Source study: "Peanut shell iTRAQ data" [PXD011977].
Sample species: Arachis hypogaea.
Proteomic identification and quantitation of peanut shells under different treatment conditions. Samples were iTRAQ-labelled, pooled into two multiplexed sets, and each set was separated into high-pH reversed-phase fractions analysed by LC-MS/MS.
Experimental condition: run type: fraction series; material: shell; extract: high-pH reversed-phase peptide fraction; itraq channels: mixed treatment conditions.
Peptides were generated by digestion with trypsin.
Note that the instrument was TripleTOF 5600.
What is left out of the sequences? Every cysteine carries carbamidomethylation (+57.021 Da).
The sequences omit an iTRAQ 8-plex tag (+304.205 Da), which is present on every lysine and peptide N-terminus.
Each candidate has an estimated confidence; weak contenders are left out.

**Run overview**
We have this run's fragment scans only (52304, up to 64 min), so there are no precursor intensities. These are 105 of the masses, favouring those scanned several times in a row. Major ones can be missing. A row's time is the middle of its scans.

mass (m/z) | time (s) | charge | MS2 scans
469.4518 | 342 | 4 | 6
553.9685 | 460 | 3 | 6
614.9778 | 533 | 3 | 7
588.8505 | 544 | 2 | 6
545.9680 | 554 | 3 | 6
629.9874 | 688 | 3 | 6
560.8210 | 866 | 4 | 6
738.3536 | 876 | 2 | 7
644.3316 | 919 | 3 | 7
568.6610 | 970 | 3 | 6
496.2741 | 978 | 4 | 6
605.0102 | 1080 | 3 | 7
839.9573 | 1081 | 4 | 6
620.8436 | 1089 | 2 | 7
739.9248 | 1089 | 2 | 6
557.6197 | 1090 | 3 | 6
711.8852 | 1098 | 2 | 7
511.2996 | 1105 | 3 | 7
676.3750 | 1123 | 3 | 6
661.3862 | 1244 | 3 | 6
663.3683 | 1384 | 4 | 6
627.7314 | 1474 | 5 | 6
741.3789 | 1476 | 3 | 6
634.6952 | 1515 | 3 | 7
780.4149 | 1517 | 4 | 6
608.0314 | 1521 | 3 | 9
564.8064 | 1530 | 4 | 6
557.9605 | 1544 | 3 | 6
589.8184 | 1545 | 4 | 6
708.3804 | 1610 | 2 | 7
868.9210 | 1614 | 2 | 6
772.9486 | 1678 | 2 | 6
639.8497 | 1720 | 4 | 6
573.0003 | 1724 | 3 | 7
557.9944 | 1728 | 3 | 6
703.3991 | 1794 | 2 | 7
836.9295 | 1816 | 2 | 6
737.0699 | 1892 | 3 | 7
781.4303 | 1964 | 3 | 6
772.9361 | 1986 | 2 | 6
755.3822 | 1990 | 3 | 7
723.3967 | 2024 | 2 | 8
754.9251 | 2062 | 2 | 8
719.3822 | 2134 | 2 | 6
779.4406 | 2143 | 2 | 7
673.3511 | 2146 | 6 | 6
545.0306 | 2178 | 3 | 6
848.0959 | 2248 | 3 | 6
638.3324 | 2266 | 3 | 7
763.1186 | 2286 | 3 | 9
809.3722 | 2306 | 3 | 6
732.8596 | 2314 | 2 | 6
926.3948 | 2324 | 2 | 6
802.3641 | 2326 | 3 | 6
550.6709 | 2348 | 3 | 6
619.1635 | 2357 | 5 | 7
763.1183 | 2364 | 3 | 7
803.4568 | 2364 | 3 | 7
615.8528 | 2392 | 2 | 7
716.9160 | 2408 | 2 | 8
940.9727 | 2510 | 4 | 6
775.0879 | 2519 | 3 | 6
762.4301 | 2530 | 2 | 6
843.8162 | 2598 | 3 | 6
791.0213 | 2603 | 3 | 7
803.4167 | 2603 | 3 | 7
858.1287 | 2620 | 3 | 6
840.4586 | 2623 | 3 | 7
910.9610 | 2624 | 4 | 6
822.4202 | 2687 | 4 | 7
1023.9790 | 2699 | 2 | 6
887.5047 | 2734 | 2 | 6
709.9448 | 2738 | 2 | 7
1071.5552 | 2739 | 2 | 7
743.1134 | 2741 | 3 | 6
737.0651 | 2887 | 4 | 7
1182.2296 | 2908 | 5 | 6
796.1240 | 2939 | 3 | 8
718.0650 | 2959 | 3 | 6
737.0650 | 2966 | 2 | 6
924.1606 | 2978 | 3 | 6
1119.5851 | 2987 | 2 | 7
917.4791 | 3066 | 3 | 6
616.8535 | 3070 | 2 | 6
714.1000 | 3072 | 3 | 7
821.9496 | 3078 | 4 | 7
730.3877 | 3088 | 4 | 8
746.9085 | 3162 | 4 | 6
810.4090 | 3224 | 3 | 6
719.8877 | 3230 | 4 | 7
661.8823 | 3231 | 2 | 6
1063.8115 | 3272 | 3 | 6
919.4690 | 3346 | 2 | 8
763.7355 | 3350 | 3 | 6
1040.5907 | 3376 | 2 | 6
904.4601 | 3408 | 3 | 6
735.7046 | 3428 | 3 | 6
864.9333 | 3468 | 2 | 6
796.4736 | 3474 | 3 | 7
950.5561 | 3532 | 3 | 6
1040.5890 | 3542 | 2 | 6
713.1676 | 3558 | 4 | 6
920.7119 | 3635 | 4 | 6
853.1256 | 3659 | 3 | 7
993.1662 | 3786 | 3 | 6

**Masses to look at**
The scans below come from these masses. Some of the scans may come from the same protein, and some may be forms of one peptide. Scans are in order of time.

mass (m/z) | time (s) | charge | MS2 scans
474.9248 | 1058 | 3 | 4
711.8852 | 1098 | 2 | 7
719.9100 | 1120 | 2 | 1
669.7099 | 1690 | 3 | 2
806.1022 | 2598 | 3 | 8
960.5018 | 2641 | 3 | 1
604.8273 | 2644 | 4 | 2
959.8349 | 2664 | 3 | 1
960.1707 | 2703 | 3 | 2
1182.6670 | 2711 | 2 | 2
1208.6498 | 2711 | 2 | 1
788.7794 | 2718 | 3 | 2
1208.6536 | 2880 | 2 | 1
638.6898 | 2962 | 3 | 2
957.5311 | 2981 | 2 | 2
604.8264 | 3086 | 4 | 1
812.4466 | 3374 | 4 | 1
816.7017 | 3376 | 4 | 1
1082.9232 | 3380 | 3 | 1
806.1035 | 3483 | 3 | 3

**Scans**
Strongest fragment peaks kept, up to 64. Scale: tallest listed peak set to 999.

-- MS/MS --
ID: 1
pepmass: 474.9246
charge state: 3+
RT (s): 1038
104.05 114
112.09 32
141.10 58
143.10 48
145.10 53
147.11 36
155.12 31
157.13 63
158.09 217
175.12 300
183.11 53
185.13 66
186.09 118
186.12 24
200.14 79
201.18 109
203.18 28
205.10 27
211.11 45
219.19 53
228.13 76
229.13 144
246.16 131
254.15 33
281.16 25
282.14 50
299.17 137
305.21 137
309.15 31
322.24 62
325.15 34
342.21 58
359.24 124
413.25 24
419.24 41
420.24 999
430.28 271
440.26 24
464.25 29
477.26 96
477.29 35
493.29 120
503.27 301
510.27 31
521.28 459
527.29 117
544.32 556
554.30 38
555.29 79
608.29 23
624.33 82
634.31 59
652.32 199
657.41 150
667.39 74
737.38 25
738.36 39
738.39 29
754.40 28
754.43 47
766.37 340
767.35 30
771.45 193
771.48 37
Labelled peaks: 175.12: y1 +R, 246.16: y2 +A, 359.24: y3 +L, 430.28: y4 +A, 544.32: y5 +N, 657.41: y6 +I, 771.45: y7 +N, 420.24: b1 +D, 521.28: b2 +T, 652.32: b3 +M, 766.37: b4 +N, 158.09: y1-NH3, 229.13: y2-NH3, 342.21: y3-NH3, 413.25: y4-NH3, 527.29: y5-NH3, 754.43: y7-NH3, 503.27: b2-H2O, 634.31: b3-H2O, 493.29: a2, 624.33: a3, 157.13: internal AL-CO, 185.13: internal AL, 186.09: internal NA, 200.14: internal NI-CO, 228.13: internal NI, 299.17: internal INA, 104.05: imm M, 112.09: imm R-NH3
Candidate sequences:
- DTMNINALAR 99%
Protein: Lipoxygenase (Ahy_A09g045482, A0A445BMH6)

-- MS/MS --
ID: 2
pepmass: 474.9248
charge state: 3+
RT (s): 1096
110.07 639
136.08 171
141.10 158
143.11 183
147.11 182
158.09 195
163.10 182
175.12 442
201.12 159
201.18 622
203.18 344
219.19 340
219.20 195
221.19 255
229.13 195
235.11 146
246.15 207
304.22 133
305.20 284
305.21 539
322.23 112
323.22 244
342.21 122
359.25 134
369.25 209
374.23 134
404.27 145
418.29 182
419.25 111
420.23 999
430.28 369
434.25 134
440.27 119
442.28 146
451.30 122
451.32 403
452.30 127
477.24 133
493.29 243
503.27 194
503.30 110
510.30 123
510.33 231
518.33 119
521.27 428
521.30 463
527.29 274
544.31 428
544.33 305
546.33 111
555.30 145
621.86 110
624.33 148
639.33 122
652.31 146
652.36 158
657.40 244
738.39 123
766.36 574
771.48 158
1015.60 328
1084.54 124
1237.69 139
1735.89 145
The same precursor as scan 1. Shared peaks include scan 1's b2, b3, b4, y1, y2, y4, y5 and y6.
Labelled peaks: 175.12: y1 +R, 246.15: y2 +A, 430.28: y4 +AL, 544.31: y5 +N, 657.40: y6 +I, 420.23: b1 +D, 521.27: b2 +T, 652.31: b3 +M, 766.36: b4 +N, 158.09: y1-NH3, 229.13: y2-NH3, 342.21: y3-NH3, 527.29: y5-NH3, 503.27: b2-H2O, 493.29: a2, 624.33: a3
Candidate sequences:
- DTMNINALAR 99%
Protein: Lipoxygenase (Ahy_A09g045482, A0A445BMH6)

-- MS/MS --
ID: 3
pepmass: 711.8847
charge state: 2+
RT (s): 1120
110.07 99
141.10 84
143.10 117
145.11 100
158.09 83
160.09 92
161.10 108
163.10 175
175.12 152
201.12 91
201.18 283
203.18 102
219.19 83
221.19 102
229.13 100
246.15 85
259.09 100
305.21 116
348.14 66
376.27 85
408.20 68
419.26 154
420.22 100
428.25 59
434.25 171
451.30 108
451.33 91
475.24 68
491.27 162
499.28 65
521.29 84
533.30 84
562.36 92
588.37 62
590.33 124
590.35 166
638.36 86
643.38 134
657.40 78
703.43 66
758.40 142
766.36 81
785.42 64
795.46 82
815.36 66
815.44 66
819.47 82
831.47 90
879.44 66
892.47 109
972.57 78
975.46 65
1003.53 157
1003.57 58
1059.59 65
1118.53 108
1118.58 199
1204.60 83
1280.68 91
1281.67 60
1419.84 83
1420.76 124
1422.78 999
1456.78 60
Same neutral mass as scan 2, in a different charge state and at about the same time. Recurring here: scan 2's b4, y1, y2 and y6.
Labelled peaks: 175.12: y1 +R, 246.15: y2 +A, 657.40: y6, 1003.53: y9 +TMN, 521.29: b2 +DT, 766.36: b4 +MN, 879.44: b5 +I, 158.09: y1-NH3, 229.13: y2-NH3, 975.46: b6-H2O, 305.21: intact tag
Candidate sequences:
- DTMNINALAR 90%
Protein: Lipoxygenase (Ahy_A09g045482, A0A445BMH6)

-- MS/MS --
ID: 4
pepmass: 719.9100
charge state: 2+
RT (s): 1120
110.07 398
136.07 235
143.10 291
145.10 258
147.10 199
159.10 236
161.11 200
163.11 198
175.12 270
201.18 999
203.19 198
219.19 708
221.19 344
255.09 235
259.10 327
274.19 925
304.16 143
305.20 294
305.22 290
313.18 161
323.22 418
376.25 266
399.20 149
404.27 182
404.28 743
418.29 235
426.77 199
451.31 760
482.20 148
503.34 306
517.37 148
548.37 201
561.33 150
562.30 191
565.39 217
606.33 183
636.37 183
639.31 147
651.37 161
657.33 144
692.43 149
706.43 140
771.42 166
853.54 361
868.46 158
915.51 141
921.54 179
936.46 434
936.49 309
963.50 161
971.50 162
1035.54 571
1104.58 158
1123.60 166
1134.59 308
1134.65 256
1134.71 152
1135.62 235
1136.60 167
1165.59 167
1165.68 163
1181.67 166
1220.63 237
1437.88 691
Labelled peaks: 175.12: y1 +R, 274.19: y2 +V, 639.31: y5 +YSD, 936.49: y8 +PTV, 1035.54: y9 +V, 404.28: b1 +V, 503.34: b2 +V
Candidate sequences:
- VVPTVYSDVR 55%
Protein: Endoplasmic reticulum-Golgi intermediate compartment protein (Ahy_A07g035641, A0A445CE87), if the peptide is right

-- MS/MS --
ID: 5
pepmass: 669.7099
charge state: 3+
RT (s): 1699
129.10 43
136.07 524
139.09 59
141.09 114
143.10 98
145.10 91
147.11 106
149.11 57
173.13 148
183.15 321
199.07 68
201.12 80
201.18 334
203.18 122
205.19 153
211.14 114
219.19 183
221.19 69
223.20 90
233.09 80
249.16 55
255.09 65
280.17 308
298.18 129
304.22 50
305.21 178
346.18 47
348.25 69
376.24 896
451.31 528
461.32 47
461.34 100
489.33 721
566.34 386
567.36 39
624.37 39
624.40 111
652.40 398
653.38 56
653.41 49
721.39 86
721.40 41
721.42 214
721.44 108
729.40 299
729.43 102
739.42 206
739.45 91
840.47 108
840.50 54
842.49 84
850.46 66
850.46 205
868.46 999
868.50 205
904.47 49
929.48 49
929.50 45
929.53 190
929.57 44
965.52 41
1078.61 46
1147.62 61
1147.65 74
Labelled peaks: 451.31: y1 +K, 566.34: y2 +D, 729.40: y3 +Y, 842.49: y4 +L, 929.53: y5 +S, 376.24: b1 +A, 489.33: b2 +L, 652.40: b3 +Y, 739.42: b4 +S, 868.46: b5 +E, 965.52: b6 +P, 1078.61: b7 +I, 721.42: b4-H2O, 850.46: b5-H2O, 1147.62: b8-H2O, 348.25: a1, 461.34: a2, 624.40: a3, 840.47: a5, 173.13: internal IS-CO, 183.15: internal PI-CO, 201.12: internal IS, 211.14: internal PI, 280.17: internal PIS-H2O, 298.18: internal PIS, 136.07: imm Y, 305.21: intact tag
Candidate sequences:
- ALYSEPISLYDK 99%
Protein: Agglutinin (DS421_19g665300, A0A6B9VCJ7)

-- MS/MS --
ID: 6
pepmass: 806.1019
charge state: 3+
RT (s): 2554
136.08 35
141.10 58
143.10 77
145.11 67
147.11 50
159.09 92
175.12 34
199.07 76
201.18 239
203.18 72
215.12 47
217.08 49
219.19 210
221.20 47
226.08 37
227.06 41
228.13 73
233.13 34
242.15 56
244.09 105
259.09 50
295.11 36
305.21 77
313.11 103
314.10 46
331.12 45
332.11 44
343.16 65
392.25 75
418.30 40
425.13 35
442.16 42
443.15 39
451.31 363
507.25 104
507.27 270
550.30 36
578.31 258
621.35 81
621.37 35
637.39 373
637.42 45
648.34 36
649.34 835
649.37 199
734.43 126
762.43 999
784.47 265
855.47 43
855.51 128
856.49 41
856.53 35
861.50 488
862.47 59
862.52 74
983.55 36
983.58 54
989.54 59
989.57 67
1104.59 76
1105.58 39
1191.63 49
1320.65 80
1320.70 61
Labelled peaks: 451.31: y1 +K, 637.39: y2 +W, 784.47: y3 +F, 855.51: y4 +A, 983.55: y5 +Q, 392.25: b1 +S, 507.27: b2 +D, 578.31: b3 +A, 649.34: b4 +A, 762.43: b5 +I, 861.50: b6 +V, 989.57: b7 +Q, 1104.59: b8 +D, 1191.63: b9 +S, 1320.65: b10 +E, 648.34: y8-NH3^2, 550.30: a3, 621.35: a4, 228.13: internal VQ, 242.15: internal LQ, 244.09: internal QD, 313.11: internal QDS-H2O, 314.10: internal DSE-H2O, 331.12: internal QDS, 332.11: internal DSE, 343.16: internal VQD, 159.09: imm W, 305.21: intact tag
Candidate sequences:
- SDAAIVQDSELQAFWK 50%
- SDAALVQDSELQAFWK 50%
I/L variants: identical fragment masses.
Protein: Lipoxygenase (Ahy_A09g045482, A0A445BMH6)

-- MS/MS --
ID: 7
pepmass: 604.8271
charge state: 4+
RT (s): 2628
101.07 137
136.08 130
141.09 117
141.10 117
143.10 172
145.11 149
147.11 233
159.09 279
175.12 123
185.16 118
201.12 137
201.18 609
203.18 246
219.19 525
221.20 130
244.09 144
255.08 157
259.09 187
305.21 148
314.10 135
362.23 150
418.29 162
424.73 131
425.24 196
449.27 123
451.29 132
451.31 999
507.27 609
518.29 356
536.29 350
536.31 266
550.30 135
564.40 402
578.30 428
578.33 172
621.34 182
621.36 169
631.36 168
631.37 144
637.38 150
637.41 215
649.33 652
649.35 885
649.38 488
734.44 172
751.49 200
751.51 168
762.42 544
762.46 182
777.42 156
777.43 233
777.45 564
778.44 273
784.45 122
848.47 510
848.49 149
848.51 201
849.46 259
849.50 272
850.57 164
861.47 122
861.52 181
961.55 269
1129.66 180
Labelled peaks: 451.31: y1 +K, 637.41: y2 +W, 784.45: y3 +F, 507.27: b2 +SD, 578.30: b3 +A, 649.35: b4 +A, 762.42: b5 +I, 861.47: b6 +V, 550.30: a3, 101.07: imm Q, 159.09: imm W
Candidate sequences:
- SDAAIVQDSELQAFWK 45%
- SDAALVQDSELQAFWK 45%
I/L variants: identical fragment masses.
Protein: Lipoxygenase (Ahy_A09g045482, A0A445BMH6)

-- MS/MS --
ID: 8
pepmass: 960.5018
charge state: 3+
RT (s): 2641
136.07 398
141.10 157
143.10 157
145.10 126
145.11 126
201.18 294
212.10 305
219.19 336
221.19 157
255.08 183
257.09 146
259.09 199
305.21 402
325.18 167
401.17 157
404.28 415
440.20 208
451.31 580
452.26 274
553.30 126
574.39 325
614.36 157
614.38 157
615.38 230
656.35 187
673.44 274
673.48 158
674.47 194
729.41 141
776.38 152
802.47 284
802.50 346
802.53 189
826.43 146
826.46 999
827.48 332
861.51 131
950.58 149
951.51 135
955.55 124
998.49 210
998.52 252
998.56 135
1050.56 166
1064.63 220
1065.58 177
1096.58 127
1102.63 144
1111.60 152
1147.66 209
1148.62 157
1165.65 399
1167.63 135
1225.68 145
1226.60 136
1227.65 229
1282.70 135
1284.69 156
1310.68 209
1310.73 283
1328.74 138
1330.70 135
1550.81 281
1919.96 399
Labelled peaks: 451.31: y1 +K, 614.38: y2 +Y, 729.41: y3 +D, 826.46: y4 +P, 998.52: y6 +GD, 1111.60: y7 +L, 1226.60: y8 +N(+0.98), 1550.81: y11 +PNL, 404.28: b1 +V, 574.39: b3 +VA, 673.44: b4 +V, 802.50: b5 +E, 1165.65: b8 +FDT, 1310.68: b9-H2O, 553.30: internal PNLN(+0.98)L, 136.07: imm Y, 305.21: intact tag, 615.38: y2+i
Candidate sequences:
- VVAVEFDTYPNLN(+0.98)LGDPDYK picked at isotope +1 70%
- VVAVEFDTYPN(+0.98)LNLGDPDYK picked at isotope +1 15%
- VVAVEFDTYPN(+0.98)LN(+0.98)LGDPDYK 5%
Deamidation and a 13C precursor both add about 1 Da.
Protein: Agglutinin (DS421_19g665300, A0A6B9VCJ7)

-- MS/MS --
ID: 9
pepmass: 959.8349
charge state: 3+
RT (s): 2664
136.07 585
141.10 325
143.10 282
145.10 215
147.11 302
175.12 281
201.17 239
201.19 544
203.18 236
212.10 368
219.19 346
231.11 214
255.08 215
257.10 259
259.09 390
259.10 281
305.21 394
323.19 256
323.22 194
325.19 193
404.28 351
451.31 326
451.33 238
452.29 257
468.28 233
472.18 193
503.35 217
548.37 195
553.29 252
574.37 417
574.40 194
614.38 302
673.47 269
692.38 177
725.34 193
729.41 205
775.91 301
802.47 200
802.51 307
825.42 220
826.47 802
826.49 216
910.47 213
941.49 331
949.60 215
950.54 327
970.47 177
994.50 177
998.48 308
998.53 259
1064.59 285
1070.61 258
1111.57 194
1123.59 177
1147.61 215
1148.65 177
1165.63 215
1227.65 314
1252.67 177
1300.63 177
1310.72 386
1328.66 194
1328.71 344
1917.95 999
Labelled peaks: 614.38: y2 +YK, 729.41: y3 +D, 826.47: y4 +P, 941.49: y5 +D, 1111.57: y7 +LG, 825.42: y19^3, 404.28: b1 +V, 503.35: b2 +V, 802.51: b5 +AVE, 1064.59: b7 +FD, 1165.63: b8 +T, 1328.71: b9 +Y, 1147.61: b8-H2O, 1310.72: b9-H2O, 325.19: internal PNL, 136.07: imm Y, 305.21: intact tag
Candidate sequences:
- VVAVEFDTYPNLNLGDPDYK 99%
Protein: Agglutinin (DS421_19g665300, A0A6B9VCJ7)

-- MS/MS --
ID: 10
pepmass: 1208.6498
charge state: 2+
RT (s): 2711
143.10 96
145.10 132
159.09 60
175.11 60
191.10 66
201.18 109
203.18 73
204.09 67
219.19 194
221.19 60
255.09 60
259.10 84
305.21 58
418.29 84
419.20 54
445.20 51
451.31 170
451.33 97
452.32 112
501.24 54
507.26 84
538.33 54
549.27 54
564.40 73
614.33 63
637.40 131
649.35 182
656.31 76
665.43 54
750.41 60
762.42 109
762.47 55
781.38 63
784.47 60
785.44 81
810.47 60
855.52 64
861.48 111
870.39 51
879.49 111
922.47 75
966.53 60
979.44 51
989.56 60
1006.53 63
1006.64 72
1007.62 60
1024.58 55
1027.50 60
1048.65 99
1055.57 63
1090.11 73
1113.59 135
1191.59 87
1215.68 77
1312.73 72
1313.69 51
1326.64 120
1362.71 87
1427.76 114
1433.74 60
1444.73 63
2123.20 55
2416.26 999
Labelled peaks: 451.31: y1 +K, 637.40: y2 +W, 784.47: y3 +F, 855.52: y4 +A, 1312.73: y8, 1427.76: y9 +D, 649.35: b4, 762.42: b5 +I, 989.56: b7 +VQ, 1433.74: b11, 966.53: y5-NH3, 159.09: imm W, 305.21: intact tag
Candidate sequences:
- SDAAIVQDSELQAFWK 50%
- SDAALVQDSELQAFWK 50%
I/L variants: identical fragment masses.
Protein: Lipoxygenase (Ahy_A09g045482, A0A445BMH6)

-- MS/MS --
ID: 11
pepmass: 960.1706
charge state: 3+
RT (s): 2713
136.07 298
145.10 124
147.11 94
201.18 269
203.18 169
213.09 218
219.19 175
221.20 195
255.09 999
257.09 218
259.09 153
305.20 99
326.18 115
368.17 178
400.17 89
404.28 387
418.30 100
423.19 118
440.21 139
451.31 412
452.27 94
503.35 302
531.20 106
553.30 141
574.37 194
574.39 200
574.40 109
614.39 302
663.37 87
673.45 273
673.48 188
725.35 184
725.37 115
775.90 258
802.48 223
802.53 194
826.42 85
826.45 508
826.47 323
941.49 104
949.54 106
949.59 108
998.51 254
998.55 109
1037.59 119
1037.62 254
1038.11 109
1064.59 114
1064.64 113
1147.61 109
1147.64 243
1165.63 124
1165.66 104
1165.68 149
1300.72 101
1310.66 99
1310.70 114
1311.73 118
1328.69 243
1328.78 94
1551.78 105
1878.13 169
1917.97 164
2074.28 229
Labelled peaks: 451.31: y1 +K, 614.39: y2 +Y, 826.45: y4 +PD, 941.49: y5 +D, 998.51: y6 +G, 775.90: y11^2, 404.28: b1 +V, 503.35: b2 +V, 574.39: b3 +A, 673.45: b4 +V, 1064.59: b7 +EFD, 1165.63: b8 +T, 1328.69: b9 +Y, 1147.64: b8-H2O, 1310.70: b9-H2O, 440.21: internal PNLN(+0.98), 136.07: imm Y
Candidate sequences:
- VVAVEFDTYPNLN(+0.98)LGDPDYK 45%
- VVAVEFDTYPN(+0.98)LNLGDPDYK 40%
- VVAVEFDTYPNLNLGDPDYK picked at isotope +1 5%
Protein: Agglutinin (DS421_19g665300, A0A6B9VCJ7)

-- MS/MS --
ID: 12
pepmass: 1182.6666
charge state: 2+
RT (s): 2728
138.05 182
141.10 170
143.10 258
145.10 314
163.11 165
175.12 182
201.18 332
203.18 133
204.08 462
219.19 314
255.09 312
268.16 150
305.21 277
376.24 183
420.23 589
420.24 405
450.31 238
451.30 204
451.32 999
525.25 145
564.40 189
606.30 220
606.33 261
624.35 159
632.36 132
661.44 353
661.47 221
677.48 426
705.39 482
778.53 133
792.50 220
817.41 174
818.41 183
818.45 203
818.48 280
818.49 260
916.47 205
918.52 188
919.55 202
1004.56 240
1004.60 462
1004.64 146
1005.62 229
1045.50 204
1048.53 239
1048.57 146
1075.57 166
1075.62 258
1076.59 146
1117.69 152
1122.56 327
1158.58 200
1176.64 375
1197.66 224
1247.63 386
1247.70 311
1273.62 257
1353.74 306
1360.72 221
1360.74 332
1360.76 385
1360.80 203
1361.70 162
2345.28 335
Labelled peaks: 451.32: y1 +K, 564.40: y2 +L, 677.48: y3 +L, 792.50: y4 +D, 1004.60: y6 +PN(+0.98), 1117.69: y7 +L, 420.24: b1 +D, 705.39: b3 +WV, 818.48: b4 +L, 1048.57: b6 +TE, 1176.64: b7 +Q, 1360.74: b9 +AL
Candidate sequences:
- DWVLTEQALPN(+0.98)DLLK 98%
Protein: Lipoxygenase (Ahy_A09g045482, A0A445BMH6)

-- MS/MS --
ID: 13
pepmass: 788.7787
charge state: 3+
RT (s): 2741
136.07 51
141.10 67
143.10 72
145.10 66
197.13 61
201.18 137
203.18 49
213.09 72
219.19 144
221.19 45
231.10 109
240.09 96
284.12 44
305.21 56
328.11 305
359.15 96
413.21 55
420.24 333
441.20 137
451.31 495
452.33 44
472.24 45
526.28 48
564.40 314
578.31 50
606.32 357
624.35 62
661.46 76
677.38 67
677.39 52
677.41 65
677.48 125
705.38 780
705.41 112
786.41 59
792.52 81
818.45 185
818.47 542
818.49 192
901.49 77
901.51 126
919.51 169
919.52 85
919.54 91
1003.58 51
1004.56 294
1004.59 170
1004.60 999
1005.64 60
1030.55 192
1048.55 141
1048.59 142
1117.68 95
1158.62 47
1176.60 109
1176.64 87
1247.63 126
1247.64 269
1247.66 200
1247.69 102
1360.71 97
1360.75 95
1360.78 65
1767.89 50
Same neutral mass as scan 12, at another charge and at about the same time. Recurring here: scan 12's b6, b9, y1, y2, y3, y4, y6 and y7.
Labelled peaks: 451.31: y1 +K, 564.40: y2 +L, 677.48: y3 +L, 792.52: y4 +D, 1004.59: y6 +PN(+0.98), 1117.68: y7 +L, 420.24: b1 +D, 606.32: b2 +W, 705.38: b3 +V, 818.47: b4 +L, 919.52: b5 +T, 1048.55: b6 +E, 1176.60: b7 +Q, 1247.66: b8 +A, 1360.75: b9 +L, 901.51: b5-H2O, 1030.55: b6-H2O, 1158.62: b7-H2O, 578.31: a2, 677.39: a3, 213.09: internal PN(+0.98), 231.10: internal TE, 328.11: internal PN(+0.98)D, 359.15: internal TEQ, 441.20: internal LPN(+0.98)D, 472.24: internal LTEQ, 305.21: intact tag
Candidate sequences:
- DWVLTEQALPN(+0.98)DLLK 95%
Protein: Lipoxygenase (Ahy_A09g045482, A0A445BMH6)

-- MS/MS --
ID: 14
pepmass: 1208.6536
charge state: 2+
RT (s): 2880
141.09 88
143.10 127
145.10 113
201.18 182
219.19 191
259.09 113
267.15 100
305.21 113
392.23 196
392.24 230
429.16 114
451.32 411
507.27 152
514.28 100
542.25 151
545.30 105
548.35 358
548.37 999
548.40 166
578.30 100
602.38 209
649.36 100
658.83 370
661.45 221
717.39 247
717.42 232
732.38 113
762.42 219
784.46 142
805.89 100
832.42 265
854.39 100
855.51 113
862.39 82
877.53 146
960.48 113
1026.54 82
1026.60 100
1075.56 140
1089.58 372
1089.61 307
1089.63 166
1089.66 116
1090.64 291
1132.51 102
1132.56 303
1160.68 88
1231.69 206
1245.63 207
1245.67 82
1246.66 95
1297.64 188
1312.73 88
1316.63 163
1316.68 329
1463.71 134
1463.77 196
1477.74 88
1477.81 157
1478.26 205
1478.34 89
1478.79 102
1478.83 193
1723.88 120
Labelled peaks: 451.32: y1 +K, 784.46: y3 +FW, 855.51: y4 +A, 1312.73: y8, 392.24: b1 +S, 507.27: b2 +D, 578.30: b3 +A, 762.42: b5 +AI
Candidate sequences:
- SDAAIVQDSELQAFWK 45%
- SDAALVQDSELQAFWK 45%
I/L variants: identical fragment masses.
Protein: Lipoxygenase (Ahy_A09g045482, A0A445BMH6)

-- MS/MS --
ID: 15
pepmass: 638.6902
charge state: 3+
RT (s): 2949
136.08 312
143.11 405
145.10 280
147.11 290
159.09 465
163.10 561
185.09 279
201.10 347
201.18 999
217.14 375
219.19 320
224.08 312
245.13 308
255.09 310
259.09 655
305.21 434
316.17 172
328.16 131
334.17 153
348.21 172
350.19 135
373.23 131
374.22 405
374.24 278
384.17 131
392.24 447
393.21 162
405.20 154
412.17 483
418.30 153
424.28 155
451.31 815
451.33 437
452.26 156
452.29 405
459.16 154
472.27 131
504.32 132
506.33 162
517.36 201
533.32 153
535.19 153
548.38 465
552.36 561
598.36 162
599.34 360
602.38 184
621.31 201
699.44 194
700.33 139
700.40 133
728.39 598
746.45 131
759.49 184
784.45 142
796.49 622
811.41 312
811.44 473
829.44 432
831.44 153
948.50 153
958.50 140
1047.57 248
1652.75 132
Labelled peaks: 451.31: y1 +K, 552.36: y2 +T, 699.44: y3 +F, 796.49: y4 +P, 452.29: b1 +F, 599.34: b2 +F, 728.39: b3 +E, 829.44: b4 +T, 811.44: b4-H2O, 958.50: b5-H2O, 424.28: a1, 700.40: a3, 305.21: intact tag
Candidate sequences:
- FFETFAAPFTK 99%
Protein: Photosystem I reaction center subunit VI (Ahy_A09g046491, Q06H28)

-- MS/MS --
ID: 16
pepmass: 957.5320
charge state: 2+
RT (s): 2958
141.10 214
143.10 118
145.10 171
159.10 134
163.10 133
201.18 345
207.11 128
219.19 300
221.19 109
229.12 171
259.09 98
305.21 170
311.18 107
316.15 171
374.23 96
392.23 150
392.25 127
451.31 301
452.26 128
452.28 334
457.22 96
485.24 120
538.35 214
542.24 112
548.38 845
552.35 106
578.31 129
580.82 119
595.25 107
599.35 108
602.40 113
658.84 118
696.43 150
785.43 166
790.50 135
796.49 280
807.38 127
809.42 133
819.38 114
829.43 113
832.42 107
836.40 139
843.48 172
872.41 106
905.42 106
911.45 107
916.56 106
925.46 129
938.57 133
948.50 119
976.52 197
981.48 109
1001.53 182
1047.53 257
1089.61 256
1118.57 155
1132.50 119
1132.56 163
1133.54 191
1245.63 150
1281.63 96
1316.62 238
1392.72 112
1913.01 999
The same neutral mass as scan 15, at another charge and at about the same time. Recurring here: scan 15's b1, b2, b4, y1, y2 and y4.
Labelled peaks: 451.31: y1 +K, 552.35: y2 +T, 796.49: y4 +PF, 938.57: y6 +AA, 452.28: b1 +F, 599.35: b2 +F, 829.43: b4 +ET, 976.52: b5 +F, 1047.53: b6 +A, 1118.57: b7 +A
Candidate sequences:
- FFETFAAPFTK 99%
Protein: Photosystem I reaction center subunit VI (Ahy_A09g046491, Q06H28)

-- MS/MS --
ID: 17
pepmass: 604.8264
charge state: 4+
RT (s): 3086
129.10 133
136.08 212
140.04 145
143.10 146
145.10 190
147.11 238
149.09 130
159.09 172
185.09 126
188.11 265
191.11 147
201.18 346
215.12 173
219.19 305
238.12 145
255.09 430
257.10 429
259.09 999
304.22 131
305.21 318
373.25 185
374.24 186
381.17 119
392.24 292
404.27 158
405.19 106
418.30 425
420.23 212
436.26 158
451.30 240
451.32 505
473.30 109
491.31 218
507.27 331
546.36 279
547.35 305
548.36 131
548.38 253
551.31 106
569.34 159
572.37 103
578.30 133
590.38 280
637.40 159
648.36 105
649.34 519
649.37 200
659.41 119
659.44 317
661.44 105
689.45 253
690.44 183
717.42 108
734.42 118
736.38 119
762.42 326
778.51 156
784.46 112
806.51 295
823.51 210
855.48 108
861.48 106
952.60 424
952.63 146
Labelled peaks: 451.32: y1 +K, 637.40: y2 +W, 784.46: y3 +F, 392.24: b1 +S, 507.27: b2 +D, 578.30: b3 +A, 649.34: b4 +A, 762.42: b5 +I, 861.48: b6 +V, 648.36: y8-NH3^2, 159.09: imm W
Candidate sequences:
- SDAAIVQDSELQAFWK 50%
- SDAALVQDSELQAFWK 50%
I/L variants: identical fragment masses.
Protein: Lipoxygenase (Ahy_A09g045482, A0A445BMH6)

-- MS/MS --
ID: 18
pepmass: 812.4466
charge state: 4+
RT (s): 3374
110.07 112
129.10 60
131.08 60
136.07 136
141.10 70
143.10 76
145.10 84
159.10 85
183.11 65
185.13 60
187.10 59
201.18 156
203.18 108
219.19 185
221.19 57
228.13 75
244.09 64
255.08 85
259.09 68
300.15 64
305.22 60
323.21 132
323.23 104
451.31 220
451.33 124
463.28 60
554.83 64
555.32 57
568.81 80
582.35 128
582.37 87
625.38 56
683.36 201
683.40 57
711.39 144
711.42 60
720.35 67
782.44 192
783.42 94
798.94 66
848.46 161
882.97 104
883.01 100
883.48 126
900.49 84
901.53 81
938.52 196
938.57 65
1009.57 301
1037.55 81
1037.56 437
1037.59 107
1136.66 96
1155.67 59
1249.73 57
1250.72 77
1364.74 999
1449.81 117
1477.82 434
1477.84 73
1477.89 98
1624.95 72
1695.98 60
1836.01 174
Labelled peaks: 451.31: y1 +K, 582.35: y2 +M, 711.39: y3 +E, 782.44: y4 +A, 938.52: y6 +GV, 1037.59: y7 +V, 900.49: b6, 1037.56: b7 +H, 568.81: b8^2 +V, 1249.73: b9 +L, 1364.74: b10 +D, 1477.84: b11 +L, 848.46: b13^2 +FA, 883.48: b6-NH3, 882.97: b14-H2O^2, 1836.01: b15-H2O, 1449.81: a11, 228.13: internal GVA, 300.15: internal ALD, 110.07: imm H, 1250.72: b9+i
Candidate sequences:
- QLVSQ(-17.03)GHVLDLFASALDQVGVAEMK 30%
- Q(-17.03)LVSQGHVLDLFASALDQVGVAEMK 10%
Too few site-determining ions to place the modification firmly.
Protein: Protein transport protein SEC23 (Ahy_B03g061792, A0A444ZRY2), if the peptide is right

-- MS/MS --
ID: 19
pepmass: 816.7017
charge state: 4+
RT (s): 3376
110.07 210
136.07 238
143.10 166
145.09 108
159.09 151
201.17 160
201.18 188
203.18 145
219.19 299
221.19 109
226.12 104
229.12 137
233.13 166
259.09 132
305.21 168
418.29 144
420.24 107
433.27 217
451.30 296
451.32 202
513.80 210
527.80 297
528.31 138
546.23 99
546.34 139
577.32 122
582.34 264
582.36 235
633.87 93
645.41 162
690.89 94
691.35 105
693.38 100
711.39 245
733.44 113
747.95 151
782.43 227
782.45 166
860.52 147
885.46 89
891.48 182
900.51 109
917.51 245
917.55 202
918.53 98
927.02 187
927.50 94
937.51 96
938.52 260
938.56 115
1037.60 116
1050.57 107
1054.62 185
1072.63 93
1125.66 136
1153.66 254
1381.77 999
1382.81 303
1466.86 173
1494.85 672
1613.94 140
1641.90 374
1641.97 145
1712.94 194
Labelled peaks: 451.32: y1 +K, 582.36: y2 +M, 711.39: y3 +E, 782.43: y4 +A, 938.52: y6 +GV, 1037.60: y7 +V, 885.46: y14^2, 433.27: b1 +Q, 546.34: b2 +L, 645.41: b3 +V, 860.52: b5 +SQ, 917.55: b6 +G, 527.80: b7^2 +H, 1153.66: b8 +V, 633.87: b9^2 +L, 1381.77: b10 +D, 1494.85: b11 +L, 1641.90: b12 +F, 1712.94: b13 +A, 900.51: b14^2 +S, 693.38: y3-H2O, 891.48: b14-H2O^2, 927.02: b15-H2O^2, 927.50: b15-NH3^2, 1125.66: a8, 1466.86: a11, 110.07: imm H, 305.21: intact tag
Candidate sequences:
- QLVSQGHVLDLFASALDQVGVAEMK 99%
Protein: Protein transport protein SEC23 (Ahy_B03g061792, A0A444ZRY2)

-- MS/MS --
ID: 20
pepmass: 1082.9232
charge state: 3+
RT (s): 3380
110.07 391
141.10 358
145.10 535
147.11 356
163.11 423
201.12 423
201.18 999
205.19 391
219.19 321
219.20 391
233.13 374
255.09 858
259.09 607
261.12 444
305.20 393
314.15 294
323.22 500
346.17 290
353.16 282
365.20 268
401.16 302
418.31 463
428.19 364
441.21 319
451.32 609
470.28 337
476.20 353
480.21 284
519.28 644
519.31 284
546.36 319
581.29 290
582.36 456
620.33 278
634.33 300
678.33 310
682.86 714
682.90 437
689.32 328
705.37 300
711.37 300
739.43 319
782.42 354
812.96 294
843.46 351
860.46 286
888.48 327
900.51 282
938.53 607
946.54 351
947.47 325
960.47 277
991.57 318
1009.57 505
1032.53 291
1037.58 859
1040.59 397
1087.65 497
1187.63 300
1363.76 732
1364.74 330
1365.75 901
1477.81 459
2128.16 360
Labelled peaks: 451.32: y1 +K, 582.36: y2 +M, 938.53: y6, 519.31: y7^2 +V, 546.36: b2 +QL, 900.51: b6, 1037.58: b7 +H, 519.28: b7^2, 1364.74: b10 +VLD, 1477.81: b11 +L, 739.43: b11^2, 812.96: b12^2 +F, 110.07: imm H
Candidate sequences:
- QLVSQ(-17.03)GHVLDLFASALDQVGVAEMK 35%
Protein: Protein transport protein SEC23 (Ahy_B03g061792, A0A444ZRY2), if the peptide is right

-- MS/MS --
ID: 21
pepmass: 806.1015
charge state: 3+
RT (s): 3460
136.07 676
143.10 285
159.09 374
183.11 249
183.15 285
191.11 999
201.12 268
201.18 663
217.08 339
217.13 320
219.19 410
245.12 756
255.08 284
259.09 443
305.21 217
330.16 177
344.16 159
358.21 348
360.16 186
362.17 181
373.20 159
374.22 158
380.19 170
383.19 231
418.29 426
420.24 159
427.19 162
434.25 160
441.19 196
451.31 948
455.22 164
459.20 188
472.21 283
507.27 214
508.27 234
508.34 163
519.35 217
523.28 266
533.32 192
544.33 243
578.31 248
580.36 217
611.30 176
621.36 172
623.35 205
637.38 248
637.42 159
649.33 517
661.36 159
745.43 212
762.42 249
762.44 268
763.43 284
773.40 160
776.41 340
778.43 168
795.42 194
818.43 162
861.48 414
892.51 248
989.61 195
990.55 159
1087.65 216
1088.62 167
Labelled peaks: 451.31: y1 +K, 637.38: y2 +W, 507.27: b2 +SD, 578.31: b3 +A, 649.33: b4 +A, 762.44: b5 +I, 861.48: b6 +V, 305.21: intact tag
Candidate sequences:
- SDAAIVQDSELQAFWK 45%
- SDAALVQDSELQAFWK 45%
I/L variants: identical fragment masses.
Protein: Lipoxygenase (Ahy_A09g045482, A0A445BMH6)

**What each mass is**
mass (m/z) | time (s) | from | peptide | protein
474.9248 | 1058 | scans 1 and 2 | DTMNINALAR | Lipoxygenase (A0A445BMH6)
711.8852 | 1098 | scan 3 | DTMNINALAR | Lipoxygenase (A0A445BMH6)
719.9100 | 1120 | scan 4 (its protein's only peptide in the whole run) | VVPTVYSDVR (uncertain) | Endoplasmic reticulum-Golgi intermediate compartment protein (A0A445CE87), if the peptide is right (rests on one peptide)
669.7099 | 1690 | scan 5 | ALYSEPISLYDK | Agglutinin (A0A6B9VCJ7)
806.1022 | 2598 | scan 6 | SDAAIVQDSELQAFWK (I or L uncertain) | Lipoxygenase (A0A445BMH6)
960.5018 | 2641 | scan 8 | VVAVEFDTYPNLN(+0.98)LGDPDYK picked at isotope +1 (uncertain) | Agglutinin (A0A6B9VCJ7)
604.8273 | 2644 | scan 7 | SDAAIVQDSELQAFWK (I or L uncertain) | Lipoxygenase (A0A445BMH6)
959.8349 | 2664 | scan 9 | VVAVEFDTYPNLNLGDPDYK | Agglutinin (A0A6B9VCJ7)
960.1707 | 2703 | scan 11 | VVAVEFDTYPNLN(+0.98)LGDPDYK (modification uncertain) | Agglutinin (A0A6B9VCJ7)
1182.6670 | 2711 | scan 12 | DWVLTEQALPN(+0.98)DLLK | Lipoxygenase (A0A445BMH6)
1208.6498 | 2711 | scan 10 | SDAAIVQDSELQAFWK (I or L uncertain) | Lipoxygenase (A0A445BMH6)
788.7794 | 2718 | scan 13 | DWVLTEQALPN(+0.98)DLLK | Lipoxygenase (A0A445BMH6)
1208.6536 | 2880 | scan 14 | SDAAIVQDSELQAFWK (I or L uncertain) | Lipoxygenase (A0A445BMH6)
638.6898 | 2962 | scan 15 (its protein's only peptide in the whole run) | FFETFAAPFTK | Photosystem I reaction center subunit VI (Q06H28) (rests on one peptide)
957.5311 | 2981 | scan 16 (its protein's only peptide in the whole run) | FFETFAAPFTK | Photosystem I reaction center subunit VI (Q06H28) (rests on one peptide)
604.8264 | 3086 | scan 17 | SDAAIVQDSELQAFWK (I or L uncertain) | Lipoxygenase (A0A445BMH6)
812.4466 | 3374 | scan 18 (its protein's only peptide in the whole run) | QLVSQ(-17.03)GHVLDLFASALDQVGVAEMK (only a guess) | Protein transport protein SEC23 (A0A444ZRY2), if the peptide is right (rests on one peptide)
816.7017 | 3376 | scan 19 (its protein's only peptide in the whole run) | QLVSQGHVLDLFASALDQVGVAEMK | Protein transport protein SEC23 (A0A444ZRY2) (rests on one peptide)
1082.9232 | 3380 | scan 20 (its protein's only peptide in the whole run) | QLVSQ(-17.03)GHVLDLFASALDQVGVAEMK (only a guess) | Protein transport protein SEC23 (A0A444ZRY2), if the peptide is right (rests on one peptide)
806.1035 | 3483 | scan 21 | SDAAIVQDSELQAFWK (I or L uncertain) | Lipoxygenase (A0A445BMH6)

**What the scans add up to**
- Scans 1, 2, 3, 6, 7, 10, 12, 13, 14, 17 and 21: 3 peptides of Lipoxygenase (Ahy_A09g045482, A0A445BMH6). These scans cover residues 562-571, 601-615 and 663-678 of its 867 residues.
- Scans 5, 8, 9 and 11: 2 peptides of Agglutinin (DS421_19g665300, A0A6B9VCJ7). These scans cover residues 80-91 and 164-183 of its 290 residues.